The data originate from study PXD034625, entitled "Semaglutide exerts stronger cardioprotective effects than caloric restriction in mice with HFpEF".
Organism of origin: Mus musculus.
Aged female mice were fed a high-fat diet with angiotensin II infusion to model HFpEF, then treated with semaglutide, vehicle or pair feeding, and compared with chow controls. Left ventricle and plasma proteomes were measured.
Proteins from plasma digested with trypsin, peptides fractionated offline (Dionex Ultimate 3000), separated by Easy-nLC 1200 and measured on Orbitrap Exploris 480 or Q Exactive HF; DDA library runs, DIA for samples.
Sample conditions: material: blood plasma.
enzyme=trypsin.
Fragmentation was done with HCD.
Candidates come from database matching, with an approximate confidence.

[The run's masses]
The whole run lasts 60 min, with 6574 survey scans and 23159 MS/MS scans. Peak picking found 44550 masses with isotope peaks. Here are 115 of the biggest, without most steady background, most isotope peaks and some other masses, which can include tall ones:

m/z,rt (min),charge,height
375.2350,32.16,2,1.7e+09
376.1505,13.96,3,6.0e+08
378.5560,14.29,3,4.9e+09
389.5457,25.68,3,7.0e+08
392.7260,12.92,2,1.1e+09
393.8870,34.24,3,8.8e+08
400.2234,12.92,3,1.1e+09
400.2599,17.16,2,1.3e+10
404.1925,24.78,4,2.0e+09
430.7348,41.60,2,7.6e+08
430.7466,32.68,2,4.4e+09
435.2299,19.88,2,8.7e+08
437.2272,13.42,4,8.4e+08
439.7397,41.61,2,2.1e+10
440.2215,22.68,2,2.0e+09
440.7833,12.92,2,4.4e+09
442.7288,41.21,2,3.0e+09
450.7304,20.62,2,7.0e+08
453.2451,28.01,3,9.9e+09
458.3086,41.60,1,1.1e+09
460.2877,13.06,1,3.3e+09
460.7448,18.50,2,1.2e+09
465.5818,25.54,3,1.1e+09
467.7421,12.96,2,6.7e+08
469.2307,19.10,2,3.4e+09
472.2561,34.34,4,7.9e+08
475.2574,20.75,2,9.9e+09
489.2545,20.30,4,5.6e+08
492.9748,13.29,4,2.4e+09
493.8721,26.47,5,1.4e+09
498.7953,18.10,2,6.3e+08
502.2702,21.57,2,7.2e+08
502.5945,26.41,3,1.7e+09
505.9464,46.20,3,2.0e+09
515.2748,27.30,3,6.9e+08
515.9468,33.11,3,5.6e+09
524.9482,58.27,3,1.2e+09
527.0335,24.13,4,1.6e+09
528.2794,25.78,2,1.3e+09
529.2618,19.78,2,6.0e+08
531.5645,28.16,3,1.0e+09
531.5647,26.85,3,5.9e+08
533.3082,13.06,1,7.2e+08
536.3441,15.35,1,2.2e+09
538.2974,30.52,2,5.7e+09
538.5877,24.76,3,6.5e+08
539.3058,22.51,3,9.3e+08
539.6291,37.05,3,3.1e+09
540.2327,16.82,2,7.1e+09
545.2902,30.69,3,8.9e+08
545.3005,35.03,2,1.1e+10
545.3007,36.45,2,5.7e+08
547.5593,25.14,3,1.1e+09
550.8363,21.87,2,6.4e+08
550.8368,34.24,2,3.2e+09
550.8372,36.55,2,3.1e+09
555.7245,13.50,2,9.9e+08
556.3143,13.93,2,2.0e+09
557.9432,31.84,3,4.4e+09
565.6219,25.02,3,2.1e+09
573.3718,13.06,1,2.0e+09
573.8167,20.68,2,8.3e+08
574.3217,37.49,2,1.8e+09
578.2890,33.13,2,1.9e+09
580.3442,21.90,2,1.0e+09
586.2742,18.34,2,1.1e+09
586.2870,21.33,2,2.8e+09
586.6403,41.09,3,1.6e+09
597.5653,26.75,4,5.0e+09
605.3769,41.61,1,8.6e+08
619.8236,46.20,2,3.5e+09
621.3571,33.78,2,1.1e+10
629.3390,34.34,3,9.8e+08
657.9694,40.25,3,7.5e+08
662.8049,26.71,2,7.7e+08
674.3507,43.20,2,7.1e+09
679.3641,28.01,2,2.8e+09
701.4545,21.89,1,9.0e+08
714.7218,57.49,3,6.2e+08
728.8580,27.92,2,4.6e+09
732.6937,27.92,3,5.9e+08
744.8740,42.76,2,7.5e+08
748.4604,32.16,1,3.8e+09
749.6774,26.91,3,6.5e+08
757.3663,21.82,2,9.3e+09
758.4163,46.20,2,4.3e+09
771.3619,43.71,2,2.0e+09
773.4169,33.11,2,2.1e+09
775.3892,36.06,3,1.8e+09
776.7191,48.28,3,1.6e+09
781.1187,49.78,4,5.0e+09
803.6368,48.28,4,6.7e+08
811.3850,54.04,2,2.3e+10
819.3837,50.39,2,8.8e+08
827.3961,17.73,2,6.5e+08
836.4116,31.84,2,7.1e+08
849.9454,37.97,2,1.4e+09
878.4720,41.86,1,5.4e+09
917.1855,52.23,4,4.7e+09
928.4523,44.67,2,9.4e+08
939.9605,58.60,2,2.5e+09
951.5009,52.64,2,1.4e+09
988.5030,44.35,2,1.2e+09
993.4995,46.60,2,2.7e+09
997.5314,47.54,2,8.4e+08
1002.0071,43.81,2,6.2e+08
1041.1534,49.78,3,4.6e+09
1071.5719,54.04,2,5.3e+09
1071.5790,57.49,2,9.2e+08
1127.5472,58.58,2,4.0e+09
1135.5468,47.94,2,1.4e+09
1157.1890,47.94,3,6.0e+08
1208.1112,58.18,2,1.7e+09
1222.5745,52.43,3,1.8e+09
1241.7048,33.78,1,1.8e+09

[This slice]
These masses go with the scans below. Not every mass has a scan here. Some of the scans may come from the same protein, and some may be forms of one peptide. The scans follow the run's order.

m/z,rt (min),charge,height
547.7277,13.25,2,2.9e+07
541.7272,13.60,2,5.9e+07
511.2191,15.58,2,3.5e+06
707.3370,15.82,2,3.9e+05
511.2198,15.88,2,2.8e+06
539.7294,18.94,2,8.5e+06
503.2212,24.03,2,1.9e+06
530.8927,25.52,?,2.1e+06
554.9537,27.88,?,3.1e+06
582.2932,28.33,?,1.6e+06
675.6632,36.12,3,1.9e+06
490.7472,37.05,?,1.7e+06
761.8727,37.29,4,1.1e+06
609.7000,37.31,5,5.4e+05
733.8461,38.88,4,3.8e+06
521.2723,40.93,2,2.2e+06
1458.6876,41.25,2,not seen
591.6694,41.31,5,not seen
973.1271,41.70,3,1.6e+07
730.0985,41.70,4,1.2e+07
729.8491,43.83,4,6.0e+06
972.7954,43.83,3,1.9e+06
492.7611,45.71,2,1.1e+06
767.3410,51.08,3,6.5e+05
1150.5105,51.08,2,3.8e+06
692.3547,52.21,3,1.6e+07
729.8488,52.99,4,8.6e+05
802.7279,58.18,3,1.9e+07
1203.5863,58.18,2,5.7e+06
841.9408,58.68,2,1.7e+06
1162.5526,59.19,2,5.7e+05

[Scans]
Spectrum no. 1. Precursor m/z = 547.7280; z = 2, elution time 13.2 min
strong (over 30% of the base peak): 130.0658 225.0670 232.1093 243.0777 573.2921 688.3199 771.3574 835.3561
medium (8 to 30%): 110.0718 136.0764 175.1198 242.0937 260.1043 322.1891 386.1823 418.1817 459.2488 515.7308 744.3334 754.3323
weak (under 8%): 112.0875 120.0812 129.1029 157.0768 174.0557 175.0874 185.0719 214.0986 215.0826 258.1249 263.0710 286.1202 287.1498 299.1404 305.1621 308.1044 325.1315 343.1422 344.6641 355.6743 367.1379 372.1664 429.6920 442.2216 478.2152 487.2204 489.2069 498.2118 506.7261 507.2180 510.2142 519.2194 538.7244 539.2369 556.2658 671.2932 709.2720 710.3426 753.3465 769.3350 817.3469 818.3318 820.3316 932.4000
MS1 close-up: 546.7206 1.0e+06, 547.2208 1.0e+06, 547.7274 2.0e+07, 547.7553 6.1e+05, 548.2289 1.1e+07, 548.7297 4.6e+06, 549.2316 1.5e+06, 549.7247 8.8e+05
Putative IDs:
  GW(+15.99)M(+15.99)DNHFR (prob. 0.90)
Annotation:
771.36 → y6-64
688.32 → y5
835.36 → y6
573.29 → y4
232.11 → a2
260.10 → b2
322.19 → y2
175.12 → y1
515.73 → prec-64^2
459.25 → y3
386.18 → y6-64^2
418.18 → y6^2
242.09 → b2-18
110.07 → imm(H)
671.29 → y5-17
487.22 → y7-64^2
510.21 → y7-18^2
818.33 → y6-17
556.27 → y4-17
519.22 → y7^2
538.72 → prec-18^2
263.07 → internal-M(+15.99)D
287.15 → y4^2
120.08 → imm(F)
367.14 → internal-DNH
709.27 → b6-64
817.35 → y6-18
344.66 → y5^2
305.16 → y2-17
442.22 → y3-17
343.14 → b3-64
112.09 → imm(R-17)

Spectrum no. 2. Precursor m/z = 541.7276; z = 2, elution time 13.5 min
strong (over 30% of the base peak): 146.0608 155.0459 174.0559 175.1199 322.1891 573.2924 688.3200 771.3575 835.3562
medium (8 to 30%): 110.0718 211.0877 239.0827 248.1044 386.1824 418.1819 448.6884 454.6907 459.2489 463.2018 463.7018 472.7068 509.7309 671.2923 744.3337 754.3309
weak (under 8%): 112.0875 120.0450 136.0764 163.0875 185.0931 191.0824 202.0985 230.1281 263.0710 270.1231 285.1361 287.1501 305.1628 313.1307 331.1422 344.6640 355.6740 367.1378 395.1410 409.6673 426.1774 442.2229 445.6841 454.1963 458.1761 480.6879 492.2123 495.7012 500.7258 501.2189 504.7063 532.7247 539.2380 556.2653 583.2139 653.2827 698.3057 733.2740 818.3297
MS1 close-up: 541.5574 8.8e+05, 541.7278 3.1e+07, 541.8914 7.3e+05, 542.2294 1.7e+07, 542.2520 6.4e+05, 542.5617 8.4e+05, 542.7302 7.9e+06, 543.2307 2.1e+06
Against scan 1, the neutral mass is about 12.00 Da lighter. Shared peaks include that scan's y2, y3, y4, y4^2, y5, y5^2, y6 and y6^2. Moved by the same mass: that scan's b2 to 248.10.
Putative IDs:
  GW(+3.99)M(+15.99)DNHFR (prob. 0.90)
Annotation:
771.36 → y6-64
688.32 → y5
573.29 → y4
322.19 → y2
835.36 → y6
175.12 → y1
248.10 → b2
459.25 → y3
386.18 → y6-64^2
418.18 → y6^2
509.73 → prec-64^2
110.07 → imm(H)
671.29 → y5-17
504.71 → y7-17^2
556.27 → y4-17
287.15 → y4^2
532.72 → prec-18^2
395.14 → b3
344.66 → y5^2
112.09 → imm(R-17)
818.33 → y6-17
442.22 → y3-17
331.14 → b3-64
263.07 → internal-M(+15.99)D
285.14 → internal-HF
409.67 → y6-17^2
367.14 → internal-DNH
305.16 → y2-17

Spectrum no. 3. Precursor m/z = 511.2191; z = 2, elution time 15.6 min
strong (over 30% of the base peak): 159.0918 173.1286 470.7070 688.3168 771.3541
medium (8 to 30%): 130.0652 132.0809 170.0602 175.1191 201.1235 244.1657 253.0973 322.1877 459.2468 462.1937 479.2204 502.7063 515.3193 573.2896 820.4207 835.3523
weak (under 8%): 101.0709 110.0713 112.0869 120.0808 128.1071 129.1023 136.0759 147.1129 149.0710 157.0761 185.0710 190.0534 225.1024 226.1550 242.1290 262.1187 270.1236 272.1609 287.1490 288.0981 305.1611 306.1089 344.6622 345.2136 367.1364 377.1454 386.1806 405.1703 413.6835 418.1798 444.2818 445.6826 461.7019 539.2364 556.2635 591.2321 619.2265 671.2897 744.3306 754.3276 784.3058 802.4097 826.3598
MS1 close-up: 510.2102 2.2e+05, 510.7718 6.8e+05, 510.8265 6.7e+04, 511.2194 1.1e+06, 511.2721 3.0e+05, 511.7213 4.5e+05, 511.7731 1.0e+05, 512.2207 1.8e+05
Compared with scan 1, this peptide measures about 73.02 Da lighter. Shared peaks include that scan's y2, y3, y4, y4^2, y5, y5^2, y6 and y6^2.
Putative IDs:
  WM(+15.99)DNHFR (prob. 0.99)
Annotation:
159.09 → imm(W)
688.32 → y5
771.35 → y6-64
573.29 → y4
835.35 → y6
175.12 → y1
322.19 → y2
459.25 → y3
479.22 → prec-64^2
502.71 → prec-17^2
110.07 → imm(H)
418.18 → y6^2
270.12 → b2-64
386.18 → y6-64^2
671.29 → y5-17
556.26 → y4-17
112.09 → imm(R-17)
120.08 → imm(F)
287.15 → y4^2
344.66 → y5^2
367.14 → internal-DNH
305.16 → y2-17

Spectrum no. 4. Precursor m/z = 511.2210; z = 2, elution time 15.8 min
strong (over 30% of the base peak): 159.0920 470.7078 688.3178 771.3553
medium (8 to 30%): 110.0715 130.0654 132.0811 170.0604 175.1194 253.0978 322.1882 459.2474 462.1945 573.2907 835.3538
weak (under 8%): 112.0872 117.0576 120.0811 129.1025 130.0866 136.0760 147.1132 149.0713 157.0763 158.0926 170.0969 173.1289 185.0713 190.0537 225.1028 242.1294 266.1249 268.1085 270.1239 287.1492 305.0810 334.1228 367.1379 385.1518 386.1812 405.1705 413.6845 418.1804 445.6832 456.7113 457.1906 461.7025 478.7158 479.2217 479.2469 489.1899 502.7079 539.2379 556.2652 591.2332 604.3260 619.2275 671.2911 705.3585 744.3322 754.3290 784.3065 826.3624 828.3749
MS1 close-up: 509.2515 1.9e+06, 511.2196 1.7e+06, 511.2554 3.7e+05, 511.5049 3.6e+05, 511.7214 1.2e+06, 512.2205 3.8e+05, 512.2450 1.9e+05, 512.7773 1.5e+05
Same precursor as scan 3 and at about the same time. Shared peaks include scan 3's y1, y2, y3, y4, y4^2, y5, y6 and y6^2.
Putative IDs:
  WM(+15.99)DNHFR (prob. 0.99)
Annotation:
159.09 → imm(W)
688.32 → y5
771.36 → y6-64
573.29 → y4
835.35 → y6
175.12 → y1
322.19 → y2
110.07 → imm(H)
459.25 → y3
502.71 → prec-17^2
479.22 → prec-64^2
386.18 → y6-64^2
270.12 → b2-64
418.18 → y6^2
671.29 → y5-17
556.27 → y4-17
287.15 → y4^2
112.09 → imm(R-17)
334.12 → b2
120.08 → imm(F)
367.14 → internal-DNH
158.09 → y1-17
385.15 → b3-64

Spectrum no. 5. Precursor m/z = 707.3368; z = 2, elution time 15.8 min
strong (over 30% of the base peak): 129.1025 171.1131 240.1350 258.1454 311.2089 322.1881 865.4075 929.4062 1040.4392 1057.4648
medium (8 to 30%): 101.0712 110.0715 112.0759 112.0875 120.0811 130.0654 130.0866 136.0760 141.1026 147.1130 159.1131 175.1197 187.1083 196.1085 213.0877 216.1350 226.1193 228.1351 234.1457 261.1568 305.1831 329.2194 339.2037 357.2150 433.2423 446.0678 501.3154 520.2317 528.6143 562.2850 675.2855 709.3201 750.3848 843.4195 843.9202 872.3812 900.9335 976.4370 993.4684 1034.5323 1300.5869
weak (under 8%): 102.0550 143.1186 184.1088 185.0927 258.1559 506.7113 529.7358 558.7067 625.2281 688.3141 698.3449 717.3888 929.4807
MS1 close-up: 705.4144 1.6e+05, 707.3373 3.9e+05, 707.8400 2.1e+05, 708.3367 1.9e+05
Putative IDs:
  LGSVQGYM(+15.99)EQASK (prob. 0.99)
Annotation:
929.41 → y8
258.15 → b3
865.41 → y8-64
240.14 → b3-18
171.11 → b2
129.10 → y1-18
1040.44 → y9-17
1057.46 → y9
329.22 → a4
147.11 → y1
159.11 → internal-SV-28
993.47 → y9-64
101.07 → imm(Q)
136.08 → imm(Y)
520.23 → y9-18^2
228.14 → internal-VQ
709.32 → y6
305.18 → y3
872.38 → y7
339.20 → b4-18
187.11 → internal-SV
562.29 → y5
234.15 → y2
130.09 → y1-17
433.24 → y4
1300.59 → y12
357.22 → b4
216.14 → y2-18
102.06 → imm(E)
143.12 → a2

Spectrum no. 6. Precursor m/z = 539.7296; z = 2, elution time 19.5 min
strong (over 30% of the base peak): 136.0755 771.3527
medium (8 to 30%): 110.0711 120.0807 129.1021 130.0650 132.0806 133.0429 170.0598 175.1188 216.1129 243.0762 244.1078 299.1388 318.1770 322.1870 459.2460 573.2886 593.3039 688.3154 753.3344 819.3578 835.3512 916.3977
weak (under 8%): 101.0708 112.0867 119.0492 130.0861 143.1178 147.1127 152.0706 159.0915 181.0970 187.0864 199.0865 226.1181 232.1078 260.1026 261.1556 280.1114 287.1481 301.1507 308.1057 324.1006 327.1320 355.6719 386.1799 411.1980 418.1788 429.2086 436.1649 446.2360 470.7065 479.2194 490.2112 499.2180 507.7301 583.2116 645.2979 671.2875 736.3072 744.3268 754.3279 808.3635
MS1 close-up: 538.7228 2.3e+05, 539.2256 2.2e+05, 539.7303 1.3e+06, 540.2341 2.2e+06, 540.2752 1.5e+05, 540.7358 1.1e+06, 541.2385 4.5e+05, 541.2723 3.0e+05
Compared with scan 1, the neutral mass is about 16.00 Da lighter. Shared peaks include that scan's y1, y2, y3, y4, y4^2, y5, y6 and y6^2. Shifted by that mass: scan 1's b2 to 244.11.
Putative IDs:
  GWM(+15.99)DNHFR (prob. 0.99)
Annotation:
771.35 → y6-64
688.32 → y5
216.11 → a2
573.29 → y4
244.11 → b2
175.12 → y1
835.35 → y6
322.19 → y2
110.07 → imm(H)
120.08 → imm(F)
459.25 → y3
507.73 → prec-64^2
386.18 → y6-64^2
418.18 → y6^2
671.29 → y5-17
159.09 → imm(W)
112.09 → imm(R-17)
287.15 → y4^2

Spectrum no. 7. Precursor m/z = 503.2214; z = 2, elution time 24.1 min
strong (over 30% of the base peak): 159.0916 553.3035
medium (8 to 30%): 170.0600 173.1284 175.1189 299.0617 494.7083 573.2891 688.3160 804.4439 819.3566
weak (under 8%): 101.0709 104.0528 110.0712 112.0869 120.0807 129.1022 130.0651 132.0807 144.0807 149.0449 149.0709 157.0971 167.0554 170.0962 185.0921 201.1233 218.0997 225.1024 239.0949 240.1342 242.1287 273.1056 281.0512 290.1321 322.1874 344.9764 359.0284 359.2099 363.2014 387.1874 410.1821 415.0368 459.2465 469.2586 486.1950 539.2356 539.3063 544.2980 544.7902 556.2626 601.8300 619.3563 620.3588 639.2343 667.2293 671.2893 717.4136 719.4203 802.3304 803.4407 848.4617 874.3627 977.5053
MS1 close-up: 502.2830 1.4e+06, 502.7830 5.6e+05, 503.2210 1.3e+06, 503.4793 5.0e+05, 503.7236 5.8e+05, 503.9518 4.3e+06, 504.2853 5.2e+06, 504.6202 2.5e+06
Against scan 3, this peptide measures about 16.00 Da lighter. The peaks in common include scan 3's y1, y2, y3, y4 and y5. Shifted by that mass, divided by the ion's charge: that scan's y6 to 819.36, y6^2 to 410.18.
Putative IDs:
  WMDNHFR (prob. 0.99)
Annotation:
159.09 → imm(W)
494.71 → prec-17^2
688.32 → y5
819.36 → y6
573.29 → y4
175.12 → y1
322.19 → y2
110.07 → imm(H)
120.08 → imm(F)
290.13 → a2
459.25 → y3
671.29 → y5-17
802.33 → y6-17
410.18 → y6^2
556.26 → y4-17
112.09 → imm(R-17)
104.05 → imm(M)
667.23 → b5-17

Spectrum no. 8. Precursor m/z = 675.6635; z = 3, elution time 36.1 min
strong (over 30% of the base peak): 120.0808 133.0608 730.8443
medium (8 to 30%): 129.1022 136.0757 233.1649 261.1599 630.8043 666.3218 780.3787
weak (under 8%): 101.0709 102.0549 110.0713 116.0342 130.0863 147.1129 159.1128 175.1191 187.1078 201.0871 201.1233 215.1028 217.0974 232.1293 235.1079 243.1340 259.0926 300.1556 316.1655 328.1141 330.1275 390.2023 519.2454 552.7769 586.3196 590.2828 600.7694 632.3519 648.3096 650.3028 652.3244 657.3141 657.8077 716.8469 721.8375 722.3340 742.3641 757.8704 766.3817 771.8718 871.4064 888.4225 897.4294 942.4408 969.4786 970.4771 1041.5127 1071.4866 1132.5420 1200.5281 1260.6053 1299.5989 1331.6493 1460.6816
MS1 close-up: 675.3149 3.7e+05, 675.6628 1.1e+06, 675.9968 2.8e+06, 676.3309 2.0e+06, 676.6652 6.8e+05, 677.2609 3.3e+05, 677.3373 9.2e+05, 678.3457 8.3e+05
Putative IDs:
  FLEEAKNHYQAEVFSVN (prob. 0.99)
Annotation:
133.06 → y1
120.08 → imm(F)
730.84 → b12^2
233.16 → a2
261.16 → b2
780.38 → b13^2
136.08 → imm(Y)
630.80 → b10^2
666.32 → b11^2
159.11 → internal-SV-28
232.13 → y2
390.20 → b3
110.07 → imm(H)
101.07 → imm(Q)
722.33 → b12-17^2
102.05 → imm(E)
235.11 → internal-FS
215.10 → y2-17
116.03 → y1-17
187.11 → internal-SV
1132.54 → b9
217.10 → internal-FS-18
519.25 → b4
201.09 → internal-EA
970.48 → b8 iso1
969.48 → b8
259.09 → internal-EE
888.42 → b15-18^2
771.87 → b13-17^2
1460.68 → b12
590.28 → b5
1260.61 → b10
657.81 → b11-17^2
330.13 → internal-EEA
721.84 → b12-18^2
243.13 → internal-LE
300.16 → internal-AEV
1331.65 → b11
657.31 → b11-18^2
897.43 → b15^2

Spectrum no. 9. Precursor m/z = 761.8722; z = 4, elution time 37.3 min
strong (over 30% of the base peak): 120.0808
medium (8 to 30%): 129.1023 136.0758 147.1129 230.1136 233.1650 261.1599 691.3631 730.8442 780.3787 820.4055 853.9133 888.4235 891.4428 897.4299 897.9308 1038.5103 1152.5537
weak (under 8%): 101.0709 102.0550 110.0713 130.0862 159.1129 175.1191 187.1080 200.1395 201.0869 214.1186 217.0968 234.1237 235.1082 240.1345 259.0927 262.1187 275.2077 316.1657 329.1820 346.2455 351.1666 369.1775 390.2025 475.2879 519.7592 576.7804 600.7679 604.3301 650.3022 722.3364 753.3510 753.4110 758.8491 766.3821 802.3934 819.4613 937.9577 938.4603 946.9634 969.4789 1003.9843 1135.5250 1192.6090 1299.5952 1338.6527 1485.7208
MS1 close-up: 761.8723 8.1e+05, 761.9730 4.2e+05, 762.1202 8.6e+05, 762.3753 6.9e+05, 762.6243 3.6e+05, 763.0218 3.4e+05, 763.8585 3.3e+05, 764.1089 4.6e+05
Compared with scan 8, this peptide measures about 1019.49 Da heavier. The peaks in common include scan 8's b2, b3, b8, b12^2, b13^2 and b15^2. Shifted by that mass: scan 8's y1 to 1152.55 (y10 here).
Putative IDs:
  FLEEAKNHYQAEVFSVNFAESEEAKK (prob. 0.99)
Annotation:
120.08 → imm(F)
233.17 → a2
891.44 → y8
129.10 → y1-18
820.41 → y7
730.84 → b12^2
780.38 → b13^2
888.42 → b15-18^2
1152.55 → y10
691.36 → y6
261.16 → b2
1038.51 → y9
897.93 → b15^2 iso1
147.11 → y1
136.08 → imm(Y)
897.43 → b15^2
853.91 → b14^2
102.06 → imm(E)
1003.98 → b17^2
101.07 → imm(Q)
234.12 → internal-NF-28
110.07 → imm(H)
130.09 → y1-17
576.78 → y10^2
346.25 → y3
802.39 → y7-18
938.46 → b16-18^2 iso1
519.76 → y9^2
201.09 → internal-EA
390.20 → b3
159.11 → internal-SV-28
262.12 → internal-NF
275.21 → y2
937.96 → b16-18^2
475.29 → y4
1135.53 → y10-17
259.09 → internal-EE
946.96 → b16^2
969.48 → b8
187.11 → internal-SV
200.14 → internal-AK
1338.65 → y12
604.33 → y5
329.18 → internal-EAK
217.10 → internal-FS-18
214.12 → internal-VN
235.11 → internal-FS
1485.72 → y13
722.34 → b12-17^2

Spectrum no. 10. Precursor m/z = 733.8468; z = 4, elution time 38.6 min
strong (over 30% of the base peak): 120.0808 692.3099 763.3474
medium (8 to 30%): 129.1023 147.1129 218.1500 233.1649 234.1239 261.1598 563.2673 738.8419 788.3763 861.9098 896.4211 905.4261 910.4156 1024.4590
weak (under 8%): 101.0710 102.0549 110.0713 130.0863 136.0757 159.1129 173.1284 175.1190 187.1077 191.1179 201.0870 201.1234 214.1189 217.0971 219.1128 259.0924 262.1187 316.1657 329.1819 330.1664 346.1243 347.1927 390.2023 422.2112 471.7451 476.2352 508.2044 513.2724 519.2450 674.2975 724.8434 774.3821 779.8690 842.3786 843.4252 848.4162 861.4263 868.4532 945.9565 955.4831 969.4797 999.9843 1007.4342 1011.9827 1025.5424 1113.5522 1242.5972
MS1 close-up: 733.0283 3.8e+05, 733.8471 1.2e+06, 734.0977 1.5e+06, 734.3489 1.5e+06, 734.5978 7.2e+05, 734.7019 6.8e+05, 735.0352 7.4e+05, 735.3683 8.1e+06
Putative IDs:
  FLEEAKNH(+15.99)YQAEVFSVNFAESEEAK (prob. 0.25)
Annotation:
120.08 → imm(F)
763.35 → y7
692.31 → y6
788.38 → b13^2
233.16 → a2
738.84 → b12^2
563.27 → y5
1024.46 → y9
896.42 → b15-18^2
129.10 → y1-18
910.42 → y8
261.16 → b2
147.11 → y1
905.43 → b15^2
218.15 → y2
861.91 → b14^2
234.12 → internal-NF-28
102.05 → imm(E)
136.08 → imm(Y)
159.11 → internal-SV-28
1011.98 → b17^2
130.09 → y1-17
674.30 → y6-18
390.20 → b3
476.24 → y4
110.07 → imm(H)
214.12 → internal-VN
201.09 → internal-EA
945.96 → b16-18^2
201.12 → y2-17
329.18 → y3-18
347.19 → y3
1007.43 → y9-17
346.12 → internal-ESE
101.07 → imm(Q)
262.12 → internal-NF
779.87 → b13-17^2
187.11 → internal-SV
191.12 → internal-FA-28
519.25 → b4
219.11 → internal-FA
259.09 → internal-EE
330.17 → y3-17

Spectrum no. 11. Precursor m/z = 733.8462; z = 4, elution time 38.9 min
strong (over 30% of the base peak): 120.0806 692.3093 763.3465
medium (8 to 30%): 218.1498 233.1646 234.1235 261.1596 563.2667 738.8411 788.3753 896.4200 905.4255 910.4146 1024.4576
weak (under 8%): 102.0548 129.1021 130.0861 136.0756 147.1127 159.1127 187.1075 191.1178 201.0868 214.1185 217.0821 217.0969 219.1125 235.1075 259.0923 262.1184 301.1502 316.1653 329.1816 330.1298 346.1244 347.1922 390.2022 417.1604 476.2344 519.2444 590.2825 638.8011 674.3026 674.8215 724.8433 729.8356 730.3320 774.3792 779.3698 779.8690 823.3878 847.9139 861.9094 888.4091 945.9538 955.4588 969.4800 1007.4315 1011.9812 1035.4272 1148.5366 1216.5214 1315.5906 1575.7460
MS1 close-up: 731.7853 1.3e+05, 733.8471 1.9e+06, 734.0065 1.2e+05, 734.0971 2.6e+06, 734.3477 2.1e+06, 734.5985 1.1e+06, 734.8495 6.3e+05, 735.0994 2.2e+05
Relative to scan 9, the neutral mass is about 112.10 Da lighter. The peaks in common include scan 9's b2, b3 and y1.
Putative IDs:
  FLEEAKNH(+15.99)YQAEVFSVNFAESEEAK (prob. 0.55)
Annotation:
120.08 → imm(F)
763.35 → y7
692.31 → y6
738.84 → b12^2
233.16 → a2
563.27 → y5
788.38 → b13^2
910.41 → y8
896.42 → b15-18^2
1024.46 → y9
261.16 → b2
218.15 → y2
905.43 → b15^2
234.12 → internal-NF-28
129.10 → y1-18
861.91 → b14^2
147.11 → y1
674.30 → y6-18
102.05 → imm(E)
159.11 → internal-SV-28
217.10 → internal-FS-18
329.18 → y3-18
1011.98 → b17^2
390.20 → b3
779.87 → b13-17^2
1007.43 → y9-17
201.09 → internal-EA
347.19 → y3
476.23 → y4
346.12 → internal-ESE
187.11 → internal-SV
259.09 → internal-EE
214.12 → internal-VN
262.12 → internal-NF
730.33 → b12-17^2
779.37 → b13-18^2
191.12 → internal-FA-28
519.24 → b4
1148.54 → b9
219.11 → internal-FA
235.11 → internal-FS
590.28 → b5
217.08 → internal-ES
301.15 → internal-SVN
729.84 → b12-18^2
945.95 → b16-18^2
130.09 → y1-17
638.80 → b10^2
330.13 → internal-EEA
417.16 → internal-AESE
136.08 → imm(Y)
1575.75 → b13

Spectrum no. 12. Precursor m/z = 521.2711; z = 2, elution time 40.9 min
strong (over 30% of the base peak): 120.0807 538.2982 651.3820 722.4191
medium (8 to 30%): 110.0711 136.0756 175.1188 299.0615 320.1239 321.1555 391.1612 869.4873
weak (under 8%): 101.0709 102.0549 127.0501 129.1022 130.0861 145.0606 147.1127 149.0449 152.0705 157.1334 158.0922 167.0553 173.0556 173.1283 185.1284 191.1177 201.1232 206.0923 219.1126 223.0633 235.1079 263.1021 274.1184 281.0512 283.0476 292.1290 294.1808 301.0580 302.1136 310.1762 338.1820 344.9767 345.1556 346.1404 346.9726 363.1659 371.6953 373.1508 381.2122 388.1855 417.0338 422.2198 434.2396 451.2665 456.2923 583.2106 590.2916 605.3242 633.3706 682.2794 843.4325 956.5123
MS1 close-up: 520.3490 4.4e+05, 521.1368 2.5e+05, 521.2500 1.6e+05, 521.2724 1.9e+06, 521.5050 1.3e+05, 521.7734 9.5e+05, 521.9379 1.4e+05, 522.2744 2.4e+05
Putative IDs:
  GDFAISLYR (prob. 0.99)
Annotation:
120.08 → imm(F)
538.30 → y4
651.38 → y5
722.42 → y6
320.12 → b3
175.12 → y1
391.16 → b4
136.08 → imm(Y)
869.49 → y7
321.16 → y2-17
219.11 → internal-FA
191.12 → internal-FA-28
451.27 → y3
338.18 → y2
173.06 → b2
173.13 → internal-IS-28
363.17 → a4
201.12 → internal-IS
157.13 → internal-AI-28
235.11 → internal-DF-28
145.06 → a2
292.13 → a3
302.11 → b3-18
158.09 → y1-17
434.24 → y3-17
373.15 → b4-18
263.10 → internal-DF
185.13 → internal-AI
633.37 → y5-18

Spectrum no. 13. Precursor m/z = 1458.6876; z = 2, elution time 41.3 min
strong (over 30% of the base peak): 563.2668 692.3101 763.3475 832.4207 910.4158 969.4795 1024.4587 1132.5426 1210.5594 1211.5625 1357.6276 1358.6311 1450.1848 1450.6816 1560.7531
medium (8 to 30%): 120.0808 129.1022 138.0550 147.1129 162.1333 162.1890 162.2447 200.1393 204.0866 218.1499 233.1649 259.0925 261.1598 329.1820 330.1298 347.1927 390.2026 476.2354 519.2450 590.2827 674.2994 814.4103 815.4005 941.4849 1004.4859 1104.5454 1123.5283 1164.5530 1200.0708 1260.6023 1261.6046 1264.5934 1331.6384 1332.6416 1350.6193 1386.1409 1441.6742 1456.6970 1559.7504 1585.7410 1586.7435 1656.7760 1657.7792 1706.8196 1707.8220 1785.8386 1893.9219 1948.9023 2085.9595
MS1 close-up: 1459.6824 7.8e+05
Compared with scan 9, the neutral mass is about 128.10 Da lighter. Shared peaks include scan 9's b2, b3, b8 and y1. Moved by the same mass: that scan's y3 to 218.15 (y2 here), y4 to 347.19 (y3 here), y5 to 476.24 (y4 here), y6 to 563.27 (y5 here), y7 to 692.31 (y6 here).
Putative IDs:
  FLEEAKNHYQAEVFSVNFAESEEAK (prob. 0.99)
Annotation:
1450.68 → prec-17^2 iso1
563.27 → y5
1024.46 → y9
763.35 → y7
692.31 → y6
1358.63 → y12 iso1
1450.18 → prec-17^2
1211.56 → y11 iso1
1210.56 → y11
1560.75 → b13 iso1
969.48 → b8
1357.63 → y12
910.42 → y8
1132.54 → b9
832.42 → b7
1261.60 → b10 iso1
129.10 → y1-18
1707.82 → b14 iso1
218.15 → y2
233.16 → a2
1260.60 → b10
329.18 → y3-18
347.19 → y3
1657.78 → y15 iso1
1332.64 → b11 iso1
1559.75 → b13
261.16 → b2
120.08 → imm(F)
476.24 → y4
814.41 → b7-18
941.48 → a8
590.28 → b5
1123.53 → y10
815.40 → b7-17
1586.74 → y14 iso1
519.25 → b4
390.20 → b3
1456.70 → y13
1331.64 → b11
1656.78 → y15
1706.82 → b14
330.13 → internal-EEA
1104.55 → a9
200.14 → y2-18
147.11 → y1
259.09 → internal-EE
1585.74 → y14
674.30 → y6-18

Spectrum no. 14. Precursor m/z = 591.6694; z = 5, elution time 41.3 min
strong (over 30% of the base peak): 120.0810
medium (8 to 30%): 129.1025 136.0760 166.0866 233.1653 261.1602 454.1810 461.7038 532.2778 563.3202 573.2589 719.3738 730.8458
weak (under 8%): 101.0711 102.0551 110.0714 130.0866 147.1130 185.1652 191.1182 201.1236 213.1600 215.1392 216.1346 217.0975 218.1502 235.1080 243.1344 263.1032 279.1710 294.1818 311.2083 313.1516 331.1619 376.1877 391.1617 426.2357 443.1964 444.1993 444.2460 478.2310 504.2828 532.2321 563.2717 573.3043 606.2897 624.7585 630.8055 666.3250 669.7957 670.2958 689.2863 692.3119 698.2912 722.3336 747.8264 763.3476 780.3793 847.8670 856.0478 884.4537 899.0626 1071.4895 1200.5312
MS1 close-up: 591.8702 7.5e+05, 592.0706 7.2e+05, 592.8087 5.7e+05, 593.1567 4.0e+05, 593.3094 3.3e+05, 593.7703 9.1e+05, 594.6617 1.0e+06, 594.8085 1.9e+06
Putative IDs: not identified

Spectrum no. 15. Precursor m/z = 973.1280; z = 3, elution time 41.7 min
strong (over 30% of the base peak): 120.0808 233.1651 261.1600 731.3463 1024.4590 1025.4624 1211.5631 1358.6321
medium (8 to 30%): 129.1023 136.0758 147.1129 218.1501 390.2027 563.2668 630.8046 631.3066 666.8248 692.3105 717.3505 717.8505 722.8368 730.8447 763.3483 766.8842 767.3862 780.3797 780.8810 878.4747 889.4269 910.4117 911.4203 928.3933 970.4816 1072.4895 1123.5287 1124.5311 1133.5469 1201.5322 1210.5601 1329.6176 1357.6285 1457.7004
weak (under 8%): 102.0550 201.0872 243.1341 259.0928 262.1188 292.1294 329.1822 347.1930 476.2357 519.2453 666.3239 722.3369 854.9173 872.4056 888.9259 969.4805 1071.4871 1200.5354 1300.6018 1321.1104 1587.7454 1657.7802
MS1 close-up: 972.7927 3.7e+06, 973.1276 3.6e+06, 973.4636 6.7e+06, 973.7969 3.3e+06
Putative IDs:
  FLEEAKNHYQAEVFSVNFAESEEAK picked at isotope +1 (prob. 0.90)
Annotation:
120.08 → imm(F)
233.17 → a2
261.16 → b2
731.35 → b12^2 iso1
1025.46 → y9 iso1
1358.63 → y12 iso1
1024.46 → y9
1211.56 → y11 iso1
763.35 → y7
563.27 → y5
1210.56 → y11
780.88 → b13^2 iso1
1357.63 → y12
1124.53 → y10 iso1
730.84 → b12^2
631.31 → b10^2 iso1
911.42 → y8 iso1
218.15 → y2
136.08 → imm(Y)
692.31 → y6
910.41 → y8
666.82 → b11^2 iso1
390.20 → b3
970.48 → b8 iso1
129.10 → y1-18
1123.53 → y10
147.11 → y1
630.80 → b10^2
722.84 → b12-17^2 iso1
780.38 → b13^2
259.09 → internal-EE
347.19 → y3
201.09 → internal-EA
519.25 → b4
102.06 → imm(E)
969.48 → b8
666.32 → b11^2
243.13 → internal-LE
476.24 → y4
722.34 → b12-17^2
262.12 → internal-NF
329.18 → y3-18
292.13 → internal-YQ

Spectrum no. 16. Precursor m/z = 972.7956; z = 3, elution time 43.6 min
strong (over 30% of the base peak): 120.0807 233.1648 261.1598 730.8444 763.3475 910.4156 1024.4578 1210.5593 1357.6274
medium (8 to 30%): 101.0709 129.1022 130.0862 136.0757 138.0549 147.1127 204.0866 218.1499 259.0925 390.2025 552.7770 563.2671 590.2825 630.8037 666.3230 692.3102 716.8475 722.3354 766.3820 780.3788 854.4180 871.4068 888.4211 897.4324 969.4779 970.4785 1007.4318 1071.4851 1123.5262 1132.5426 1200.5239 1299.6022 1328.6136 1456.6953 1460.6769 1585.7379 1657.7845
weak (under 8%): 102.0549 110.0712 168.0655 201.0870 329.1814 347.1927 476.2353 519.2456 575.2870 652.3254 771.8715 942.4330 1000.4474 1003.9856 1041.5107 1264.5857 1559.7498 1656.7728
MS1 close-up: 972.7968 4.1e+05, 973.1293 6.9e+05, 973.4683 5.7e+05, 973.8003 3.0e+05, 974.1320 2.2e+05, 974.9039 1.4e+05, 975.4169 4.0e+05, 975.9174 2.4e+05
The same neutral mass as scan 13, in a different charge state, but 2 min later. Recurring here: that scan's y8, y9, y10, y11, y12, y13, y14 and y15.
Putative IDs:
  FLEEAKNHYQAEVFSVNFAESEEAK (prob. 0.99)
Annotation:
233.16 → a2
120.08 → imm(F)
1024.46 → y9
1357.63 → y12
261.16 → b2
730.84 → b12^2
1210.56 → y11
763.35 → y7
910.42 → y8
563.27 → y5
780.38 → b13^2
1123.53 → y10
630.80 → b10^2
136.08 → imm(Y)
129.10 → y1-18
692.31 → y6
390.20 → b3
666.32 → b11^2
1456.70 → y13
147.11 → y1
218.15 → y2
1132.54 → b9
970.48 → b8 iso1
969.48 → b8
888.42 → b15-18^2
590.28 → b5
1460.68 → b12
259.09 → internal-EE
722.34 → b12-17^2
1328.61 → y23^2
897.43 → b15^2
1657.78 → y15 iso1
1585.74 → y14
101.07 → imm(Q)
130.09 → y1-17
1007.43 → y9-17
110.07 → imm(H)
519.25 → b4
347.19 → y3
102.05 → imm(E)
329.18 → y3-18
1656.77 → y15
1559.75 → b13
476.24 → y4
771.87 → b13-17^2
201.09 → internal-EA
1003.99 → b17^2

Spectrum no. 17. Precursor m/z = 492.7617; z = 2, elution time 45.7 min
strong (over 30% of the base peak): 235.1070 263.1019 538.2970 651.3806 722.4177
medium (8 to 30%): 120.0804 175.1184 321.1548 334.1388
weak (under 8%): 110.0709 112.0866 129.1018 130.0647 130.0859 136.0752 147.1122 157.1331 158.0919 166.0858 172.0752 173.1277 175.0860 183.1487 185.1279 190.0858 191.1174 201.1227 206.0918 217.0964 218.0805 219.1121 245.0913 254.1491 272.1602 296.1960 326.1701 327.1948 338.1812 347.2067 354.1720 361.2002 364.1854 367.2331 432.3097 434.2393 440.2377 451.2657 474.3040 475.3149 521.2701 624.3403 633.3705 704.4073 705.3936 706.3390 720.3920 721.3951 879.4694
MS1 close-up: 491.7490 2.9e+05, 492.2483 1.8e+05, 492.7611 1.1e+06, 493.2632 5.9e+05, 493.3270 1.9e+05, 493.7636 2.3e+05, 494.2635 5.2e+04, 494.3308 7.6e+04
Against scan 12, the neutral mass is about 57.02 Da lighter. The peaks in common include scan 12's y1, y2, y3, y4, y5 and y6. Moved by the same mass: that scan's b3 to 263.10 (b2 here), b4 to 334.14 (b3 here).
Putative IDs:
  DFAISLYR (prob. 0.99)
Annotation:
235.11 → a2
722.42 → y6
538.30 → y4
263.10 → b2
651.38 → y5
120.08 → imm(F)
334.14 → b3
175.12 → y1
321.15 → y2-17
157.13 → internal-AI-28
136.08 → imm(Y)
451.27 → y3
338.18 → y2
521.27 → y4-17
185.13 → internal-AI
191.12 → internal-FA-28
272.16 → internal-AIS
201.12 → internal-IS
158.09 → y1-17
434.24 → y3-17
254.15 → internal-AIS-18
112.09 → imm(R-17)
704.41 → y6-18
245.09 → b2-18
633.37 → y5-18
705.39 → y6-17
173.13 → internal-IS-28
219.11 → internal-FA
364.19 → internal-SLY

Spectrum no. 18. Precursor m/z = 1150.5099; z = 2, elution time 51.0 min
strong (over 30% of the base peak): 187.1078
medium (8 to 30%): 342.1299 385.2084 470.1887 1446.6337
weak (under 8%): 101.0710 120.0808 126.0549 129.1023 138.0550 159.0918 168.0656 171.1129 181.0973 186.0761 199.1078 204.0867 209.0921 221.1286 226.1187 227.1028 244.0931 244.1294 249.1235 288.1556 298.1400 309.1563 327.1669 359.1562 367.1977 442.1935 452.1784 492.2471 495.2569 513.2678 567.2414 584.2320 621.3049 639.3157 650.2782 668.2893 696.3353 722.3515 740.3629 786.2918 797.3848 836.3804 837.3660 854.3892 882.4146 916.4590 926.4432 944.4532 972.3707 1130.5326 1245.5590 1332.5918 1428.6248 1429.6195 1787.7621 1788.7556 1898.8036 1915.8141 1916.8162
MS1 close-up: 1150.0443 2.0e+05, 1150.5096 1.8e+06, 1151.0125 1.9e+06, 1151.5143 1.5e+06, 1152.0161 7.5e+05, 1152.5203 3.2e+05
Putative IDs:
  FTDKFTGFWDSNPEDQPTPA (prob. 0.99)
Annotation:
187.11 → y2
470.19 → internal-PEDQ
385.21 → y4
1446.63 → b12
342.13 → internal-PED
199.11 → internal-PT
854.39 → y8
944.45 → b8
171.11 → internal-PT-28
367.20 → y4-18
639.32 → b5
227.10 → internal-PE
740.36 → b6
1245.56 → b10
120.08 → imm(F)
159.09 → imm(W)
668.29 → internal-PEDQPT
1130.53 → b9
288.16 → y3
495.26 → y5-18
1916.82 → b16 iso1
492.25 → b4
621.30 → b5-18
1788.76 → b15 iso1
244.13 → internal-DK
797.38 → b7
442.19 → internal-DQPT
1429.62 → b12-17
1787.76 → b15
226.12 → internal-QP
244.09 → internal-DQ
1428.62 → b12-18
1332.59 → b11
1915.81 → b16
327.17 → internal-QPT
513.27 → y5
837.37 → y8-17
181.10 → internal-PT-18
249.12 → b2
836.38 → y8-18
209.09 → internal-PE-18
101.07 → imm(Q)
722.35 → b6-18
926.44 → b8-18
1898.80 → b16-17
567.24 → internal-PEDQP
916.46 → a8
221.13 → a2
309.16 → internal-QPT-18

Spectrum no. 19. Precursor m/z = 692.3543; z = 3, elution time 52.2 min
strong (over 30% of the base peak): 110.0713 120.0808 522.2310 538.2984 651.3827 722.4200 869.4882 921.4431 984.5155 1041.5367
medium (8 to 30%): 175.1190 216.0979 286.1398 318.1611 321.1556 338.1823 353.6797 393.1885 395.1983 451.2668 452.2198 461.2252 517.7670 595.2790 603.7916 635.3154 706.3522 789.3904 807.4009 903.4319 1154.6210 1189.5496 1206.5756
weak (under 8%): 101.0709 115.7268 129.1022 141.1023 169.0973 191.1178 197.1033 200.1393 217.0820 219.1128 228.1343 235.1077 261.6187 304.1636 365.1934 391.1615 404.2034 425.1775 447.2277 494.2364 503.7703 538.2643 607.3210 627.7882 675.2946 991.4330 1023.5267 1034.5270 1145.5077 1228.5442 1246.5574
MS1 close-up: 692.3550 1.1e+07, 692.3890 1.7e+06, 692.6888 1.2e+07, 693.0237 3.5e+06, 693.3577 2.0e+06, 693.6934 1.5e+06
Against scan 12, this peptide measures about 1033.51 Da heavier. Recurring here: scan 12's y1, y2, y3, y4, y5, y6 and y7. Moved by the same mass: scan 12's b2 to 1206.58 (b12 here).
Putative IDs:
  PASHEIATNLGDFAISLYR (prob. 0.99)
Annotation:
1041.54 → y9
110.07 → imm(H)
651.38 → y5
722.42 → y6
538.30 → y4
120.08 → imm(F)
869.49 → y7
921.44 → b9
984.52 → y8
522.23 → b5
635.32 → b6
706.35 → b7
461.23 → b9^2
603.79 → b12^2
1206.58 → b12
452.22 → b9-18^2
175.12 → y1
789.39 → b8-18
395.20 → b8-18^2
807.40 → b8
903.43 → b9-18
353.68 → b7^2
451.27 → y3
216.10 → internal-TN
318.16 → b6^2
595.28 → b12-17^2
1154.62 → y10
517.77 → b10^2
321.16 → y2-17
286.14 → internal-LGD
393.19 → b4
1189.55 → b12-17
338.18 → y2
404.20 → b8^2
228.13 → a3
607.32 → a6
261.62 → b5^2
1034.53 → b10
1023.53 → y9-18
425.18 → internal-ASHE
365.19 → a4
191.12 → internal-FA-28
447.23 → internal-DFAI
169.10 → b2
141.10 → a2
219.11 → internal-FA
391.16 → internal-GDFA
494.24 → a5

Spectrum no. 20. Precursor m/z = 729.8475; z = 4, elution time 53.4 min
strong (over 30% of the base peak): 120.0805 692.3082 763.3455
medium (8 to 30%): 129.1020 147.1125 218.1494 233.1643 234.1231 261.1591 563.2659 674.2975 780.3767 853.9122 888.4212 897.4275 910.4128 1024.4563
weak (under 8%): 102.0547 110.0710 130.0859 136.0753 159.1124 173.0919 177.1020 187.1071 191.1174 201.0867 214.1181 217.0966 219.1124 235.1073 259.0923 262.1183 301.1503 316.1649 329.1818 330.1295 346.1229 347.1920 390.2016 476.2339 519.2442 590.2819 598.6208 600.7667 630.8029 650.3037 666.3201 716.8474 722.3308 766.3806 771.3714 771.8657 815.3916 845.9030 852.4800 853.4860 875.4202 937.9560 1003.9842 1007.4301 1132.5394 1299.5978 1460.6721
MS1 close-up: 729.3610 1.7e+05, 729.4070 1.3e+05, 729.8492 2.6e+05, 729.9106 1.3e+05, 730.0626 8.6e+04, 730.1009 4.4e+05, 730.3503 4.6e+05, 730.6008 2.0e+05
Same neutral mass as scan 13, at another charge, but 12 min later. Recurring here: scan 13's y2, y3, y4, y5, y6, y7, y8 and y9.
Putative IDs:
  FLEEAKNHYQAEVFSVNFAESEEAK (prob. 0.99)
Annotation:
120.08 → imm(F)
763.35 → y7
692.31 → y6
780.38 → b13^2
563.27 → y5
233.16 → a2
1024.46 → y9
910.41 → y8
888.42 → b15-18^2
261.16 → b2
218.15 → y2
897.43 → b15^2
234.12 → internal-NF-28
129.10 → y1-18
147.11 → y1
853.91 → b14^2
674.30 → y6-18
217.10 → internal-FS-18
102.05 → imm(E)
1003.98 → b17^2
666.32 → b11^2
630.80 → b10^2
722.33 → b12-17^2
262.12 → internal-NF
201.09 → internal-EA
390.20 → b3
130.09 → y1-17
136.08 → imm(Y)
771.87 → b13-17^2
159.11 → internal-SV-28
347.19 → y3
346.12 → internal-ESE
476.23 → y4
110.07 → imm(H)
937.96 → b16-18^2
214.12 → internal-VN
187.11 → internal-SV
329.18 → y3-18
301.15 → internal-SVN
235.11 → internal-FS
519.24 → b4
1007.43 → y9-17
598.62 → b15^3
771.37 → b13-18^2
259.09 → internal-EE
815.39 → b7-17
1132.54 → b9
191.12 → internal-FA-28
1460.67 → b12
219.11 → internal-FA
590.28 → b5
173.09 → internal-EA-28
330.13 → internal-EEA

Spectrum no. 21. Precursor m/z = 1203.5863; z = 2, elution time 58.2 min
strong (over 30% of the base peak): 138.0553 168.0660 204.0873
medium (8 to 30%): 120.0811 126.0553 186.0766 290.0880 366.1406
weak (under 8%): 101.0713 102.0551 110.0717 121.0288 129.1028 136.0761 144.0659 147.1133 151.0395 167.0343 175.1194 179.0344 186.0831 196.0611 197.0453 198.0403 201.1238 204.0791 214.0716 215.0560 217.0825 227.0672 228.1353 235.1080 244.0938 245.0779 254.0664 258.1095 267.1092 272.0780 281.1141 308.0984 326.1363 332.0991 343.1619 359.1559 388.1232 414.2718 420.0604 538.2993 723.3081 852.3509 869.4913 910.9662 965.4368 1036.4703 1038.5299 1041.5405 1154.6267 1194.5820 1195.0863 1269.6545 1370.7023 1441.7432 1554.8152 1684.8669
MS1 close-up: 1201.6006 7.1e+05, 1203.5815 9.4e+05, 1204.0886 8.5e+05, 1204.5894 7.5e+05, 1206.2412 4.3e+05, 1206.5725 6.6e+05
Against scan 19, this peptide measures about 331.12 Da heavier. The peaks in common include that scan's y1, y4, y7, y9 and y10.
Putative IDs:
  DQSPASHEIATN(+0.98)LGDFAISLYR (prob. 0.99)
Annotation:
120.08 → imm(F)
175.12 → y1
1441.74 → y13
1154.63 → y10
1195.09 → prec-18^2 iso1
110.07 → imm(H)
1038.53 → y19^2
965.44 → b9
869.49 → y7
1370.70 → y12
1269.65 → y11
852.35 → b8
101.07 → imm(Q)
1041.54 → y9
1194.58 → prec-18^2
102.06 → imm(E)
910.97 → y16^2
538.30 → y4
136.08 → imm(Y)
1554.82 → y14
227.07 → b2-17
1036.47 → b10
723.31 → b7
244.09 → b2

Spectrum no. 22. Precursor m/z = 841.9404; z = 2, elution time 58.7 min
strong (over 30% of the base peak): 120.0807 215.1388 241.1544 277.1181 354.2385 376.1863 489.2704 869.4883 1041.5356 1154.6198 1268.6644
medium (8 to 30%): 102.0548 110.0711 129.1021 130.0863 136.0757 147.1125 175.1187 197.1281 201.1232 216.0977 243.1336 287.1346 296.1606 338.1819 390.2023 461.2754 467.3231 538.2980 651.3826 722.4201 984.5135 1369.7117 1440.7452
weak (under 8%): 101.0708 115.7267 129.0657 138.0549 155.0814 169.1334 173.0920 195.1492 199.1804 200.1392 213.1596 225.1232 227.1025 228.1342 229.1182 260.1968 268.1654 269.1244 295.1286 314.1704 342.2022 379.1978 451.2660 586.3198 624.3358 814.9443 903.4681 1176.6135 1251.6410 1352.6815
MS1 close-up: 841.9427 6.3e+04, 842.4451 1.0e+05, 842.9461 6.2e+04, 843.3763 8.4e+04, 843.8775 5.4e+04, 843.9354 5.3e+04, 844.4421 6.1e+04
Relative to scan 19, the neutral mass is about 392.17 Da lighter. The peaks in common include scan 19's y3, y4, y5, y6, y7, y8, y9 and y10. Moved by the same mass: scan 19's b6 to 243.13 (b2 here), b7 to 314.17 (b3 here).
Putative IDs:
  EIATNLGDFAISLYR (prob. 0.99)
Annotation:
1041.54 → y9
215.14 → a2
120.08 → imm(F)
869.49 → y7
1154.62 → y10
1268.66 → y11
538.30 → y4
1369.71 → y12
243.13 → b2
1440.75 → y13
175.12 → y1
722.42 → y6
984.51 → y8
296.16 → b3-18
216.10 → internal-TN
102.05 → a1
136.08 → imm(Y)
651.38 → y5
287.13 → internal-ATN
201.12 → internal-IS
338.18 → y2
269.12 → internal-ATN-18
173.09 → internal-AT
624.34 → b6-18
228.13 → internal-NL
225.12 → b2-18
155.08 → internal-AT-18
200.14 → internal-NL-28
451.27 → y3
1352.68 → y12-17
314.17 → b3
1251.64 → y11-17

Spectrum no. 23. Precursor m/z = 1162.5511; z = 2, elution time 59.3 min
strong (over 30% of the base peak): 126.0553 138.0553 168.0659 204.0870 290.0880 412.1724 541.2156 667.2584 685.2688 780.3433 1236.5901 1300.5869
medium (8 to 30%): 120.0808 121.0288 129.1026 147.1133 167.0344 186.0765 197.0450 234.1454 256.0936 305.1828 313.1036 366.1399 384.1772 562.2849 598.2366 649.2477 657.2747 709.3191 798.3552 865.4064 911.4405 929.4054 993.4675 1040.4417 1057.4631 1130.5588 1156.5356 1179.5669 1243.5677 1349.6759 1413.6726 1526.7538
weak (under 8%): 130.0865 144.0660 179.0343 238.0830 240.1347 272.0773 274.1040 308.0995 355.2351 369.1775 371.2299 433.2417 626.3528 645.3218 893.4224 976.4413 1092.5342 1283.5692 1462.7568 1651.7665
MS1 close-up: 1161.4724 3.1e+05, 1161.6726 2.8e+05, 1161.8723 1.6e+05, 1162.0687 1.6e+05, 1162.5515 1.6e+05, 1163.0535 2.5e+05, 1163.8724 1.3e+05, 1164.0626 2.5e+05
Putative IDs: unassigned

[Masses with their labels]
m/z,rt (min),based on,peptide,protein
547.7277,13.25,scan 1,GW(+15.99)M(+15.99)DNHFR,Apoc3
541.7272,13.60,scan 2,GW(+3.99)M(+15.99)DNHFR,Apoc3
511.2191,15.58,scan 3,WM(+15.99)DNHFR,Apoc3
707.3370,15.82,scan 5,LGSVQGYM(+15.99)EQASK,Apoc3
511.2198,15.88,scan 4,WM(+15.99)DNHFR,Apoc3
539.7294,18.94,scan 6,GWM(+15.99)DNHFR,Apoc3
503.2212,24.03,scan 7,WMDNHFR,Apoc3
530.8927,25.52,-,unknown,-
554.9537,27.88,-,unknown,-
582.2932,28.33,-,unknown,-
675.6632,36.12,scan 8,FLEEAKNHYQAEVFSVN,Serpina1c (or a close relative)
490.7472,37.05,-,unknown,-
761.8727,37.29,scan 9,FLEEAKNHYQAEVFSVNFAESEEAKK,Serpina1c (or a close relative)
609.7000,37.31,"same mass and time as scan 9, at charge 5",FLEEAKNHYQAEVFSVNFAESEEAKK,Serpina1c (or a close relative)
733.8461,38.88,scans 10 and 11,FLEEAKNH(+15.99)YQAEVFSVNFAESEEAK (uncertain),"Serpina1c (or a close relative), if the peptide is right"
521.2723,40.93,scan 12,GDFAISLYR,Serpina1c (or a close relative)
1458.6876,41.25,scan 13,FLEEAKNHYQAEVFSVNFAESEEAK,Serpina1c (or a close relative)
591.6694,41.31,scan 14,unknown,-
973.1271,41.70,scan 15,FLEEAKNHYQAEVFSVNFAESEEAK picked at isotope +1,Serpina1c (or a close relative)
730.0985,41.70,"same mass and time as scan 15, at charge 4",FLEEAKNHYQAEVFSVNFAESEEAK picked at isotope +1,Serpina1c (or a close relative)
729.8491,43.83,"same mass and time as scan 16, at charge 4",FLEEAKNHYQAEVFSVNFAESEEAK,Serpina1c (or a close relative)
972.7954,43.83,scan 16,FLEEAKNHYQAEVFSVNFAESEEAK,Serpina1c (or a close relative)
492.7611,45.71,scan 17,DFAISLYR,Serpina1c (or a close relative)
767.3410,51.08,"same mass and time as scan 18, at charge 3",FTDKFTGFWDSNPEDQPTPA,Apoc3
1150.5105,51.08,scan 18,FTDKFTGFWDSNPEDQPTPA,Apoc3
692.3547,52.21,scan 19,PASHEIATNLGDFAISLYR,Serpina1c (or a close relative)
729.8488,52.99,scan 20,FLEEAKNHYQAEVFSVNFAESEEAK,Serpina1c (or a close relative)
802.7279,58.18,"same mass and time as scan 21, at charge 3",DQSPASHEIATN(+0.98)LGDFAISLYR,Serpina1c (or a close relative)
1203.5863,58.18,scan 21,DQSPASHEIATN(+0.98)LGDFAISLYR,Serpina1c (or a close relative)
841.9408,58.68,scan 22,EIATNLGDFAISLYR,Serpina1c (or a close relative)
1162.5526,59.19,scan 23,unknown,-

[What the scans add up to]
- Scans 1, 2, 3, 4, 5, 6, 7 and 18: 4 peptides of Apolipoprotein C-III (Apoc3, P33622). These scans cover residues 29-41, 61-68 and 77-96 of its 99 residues.
- Scans 8, 9, 12, 13, 15, 16, 17, 19, 20, 21 and 22: 8 peptides of Alpha-1-antitrypsin 1-3 (Serpina1c, Q00896). These scans cover residues 36-57 and 148-173 of its 412 residues. Each could also come from a close relative. Scans 10 and 11 may belong here too.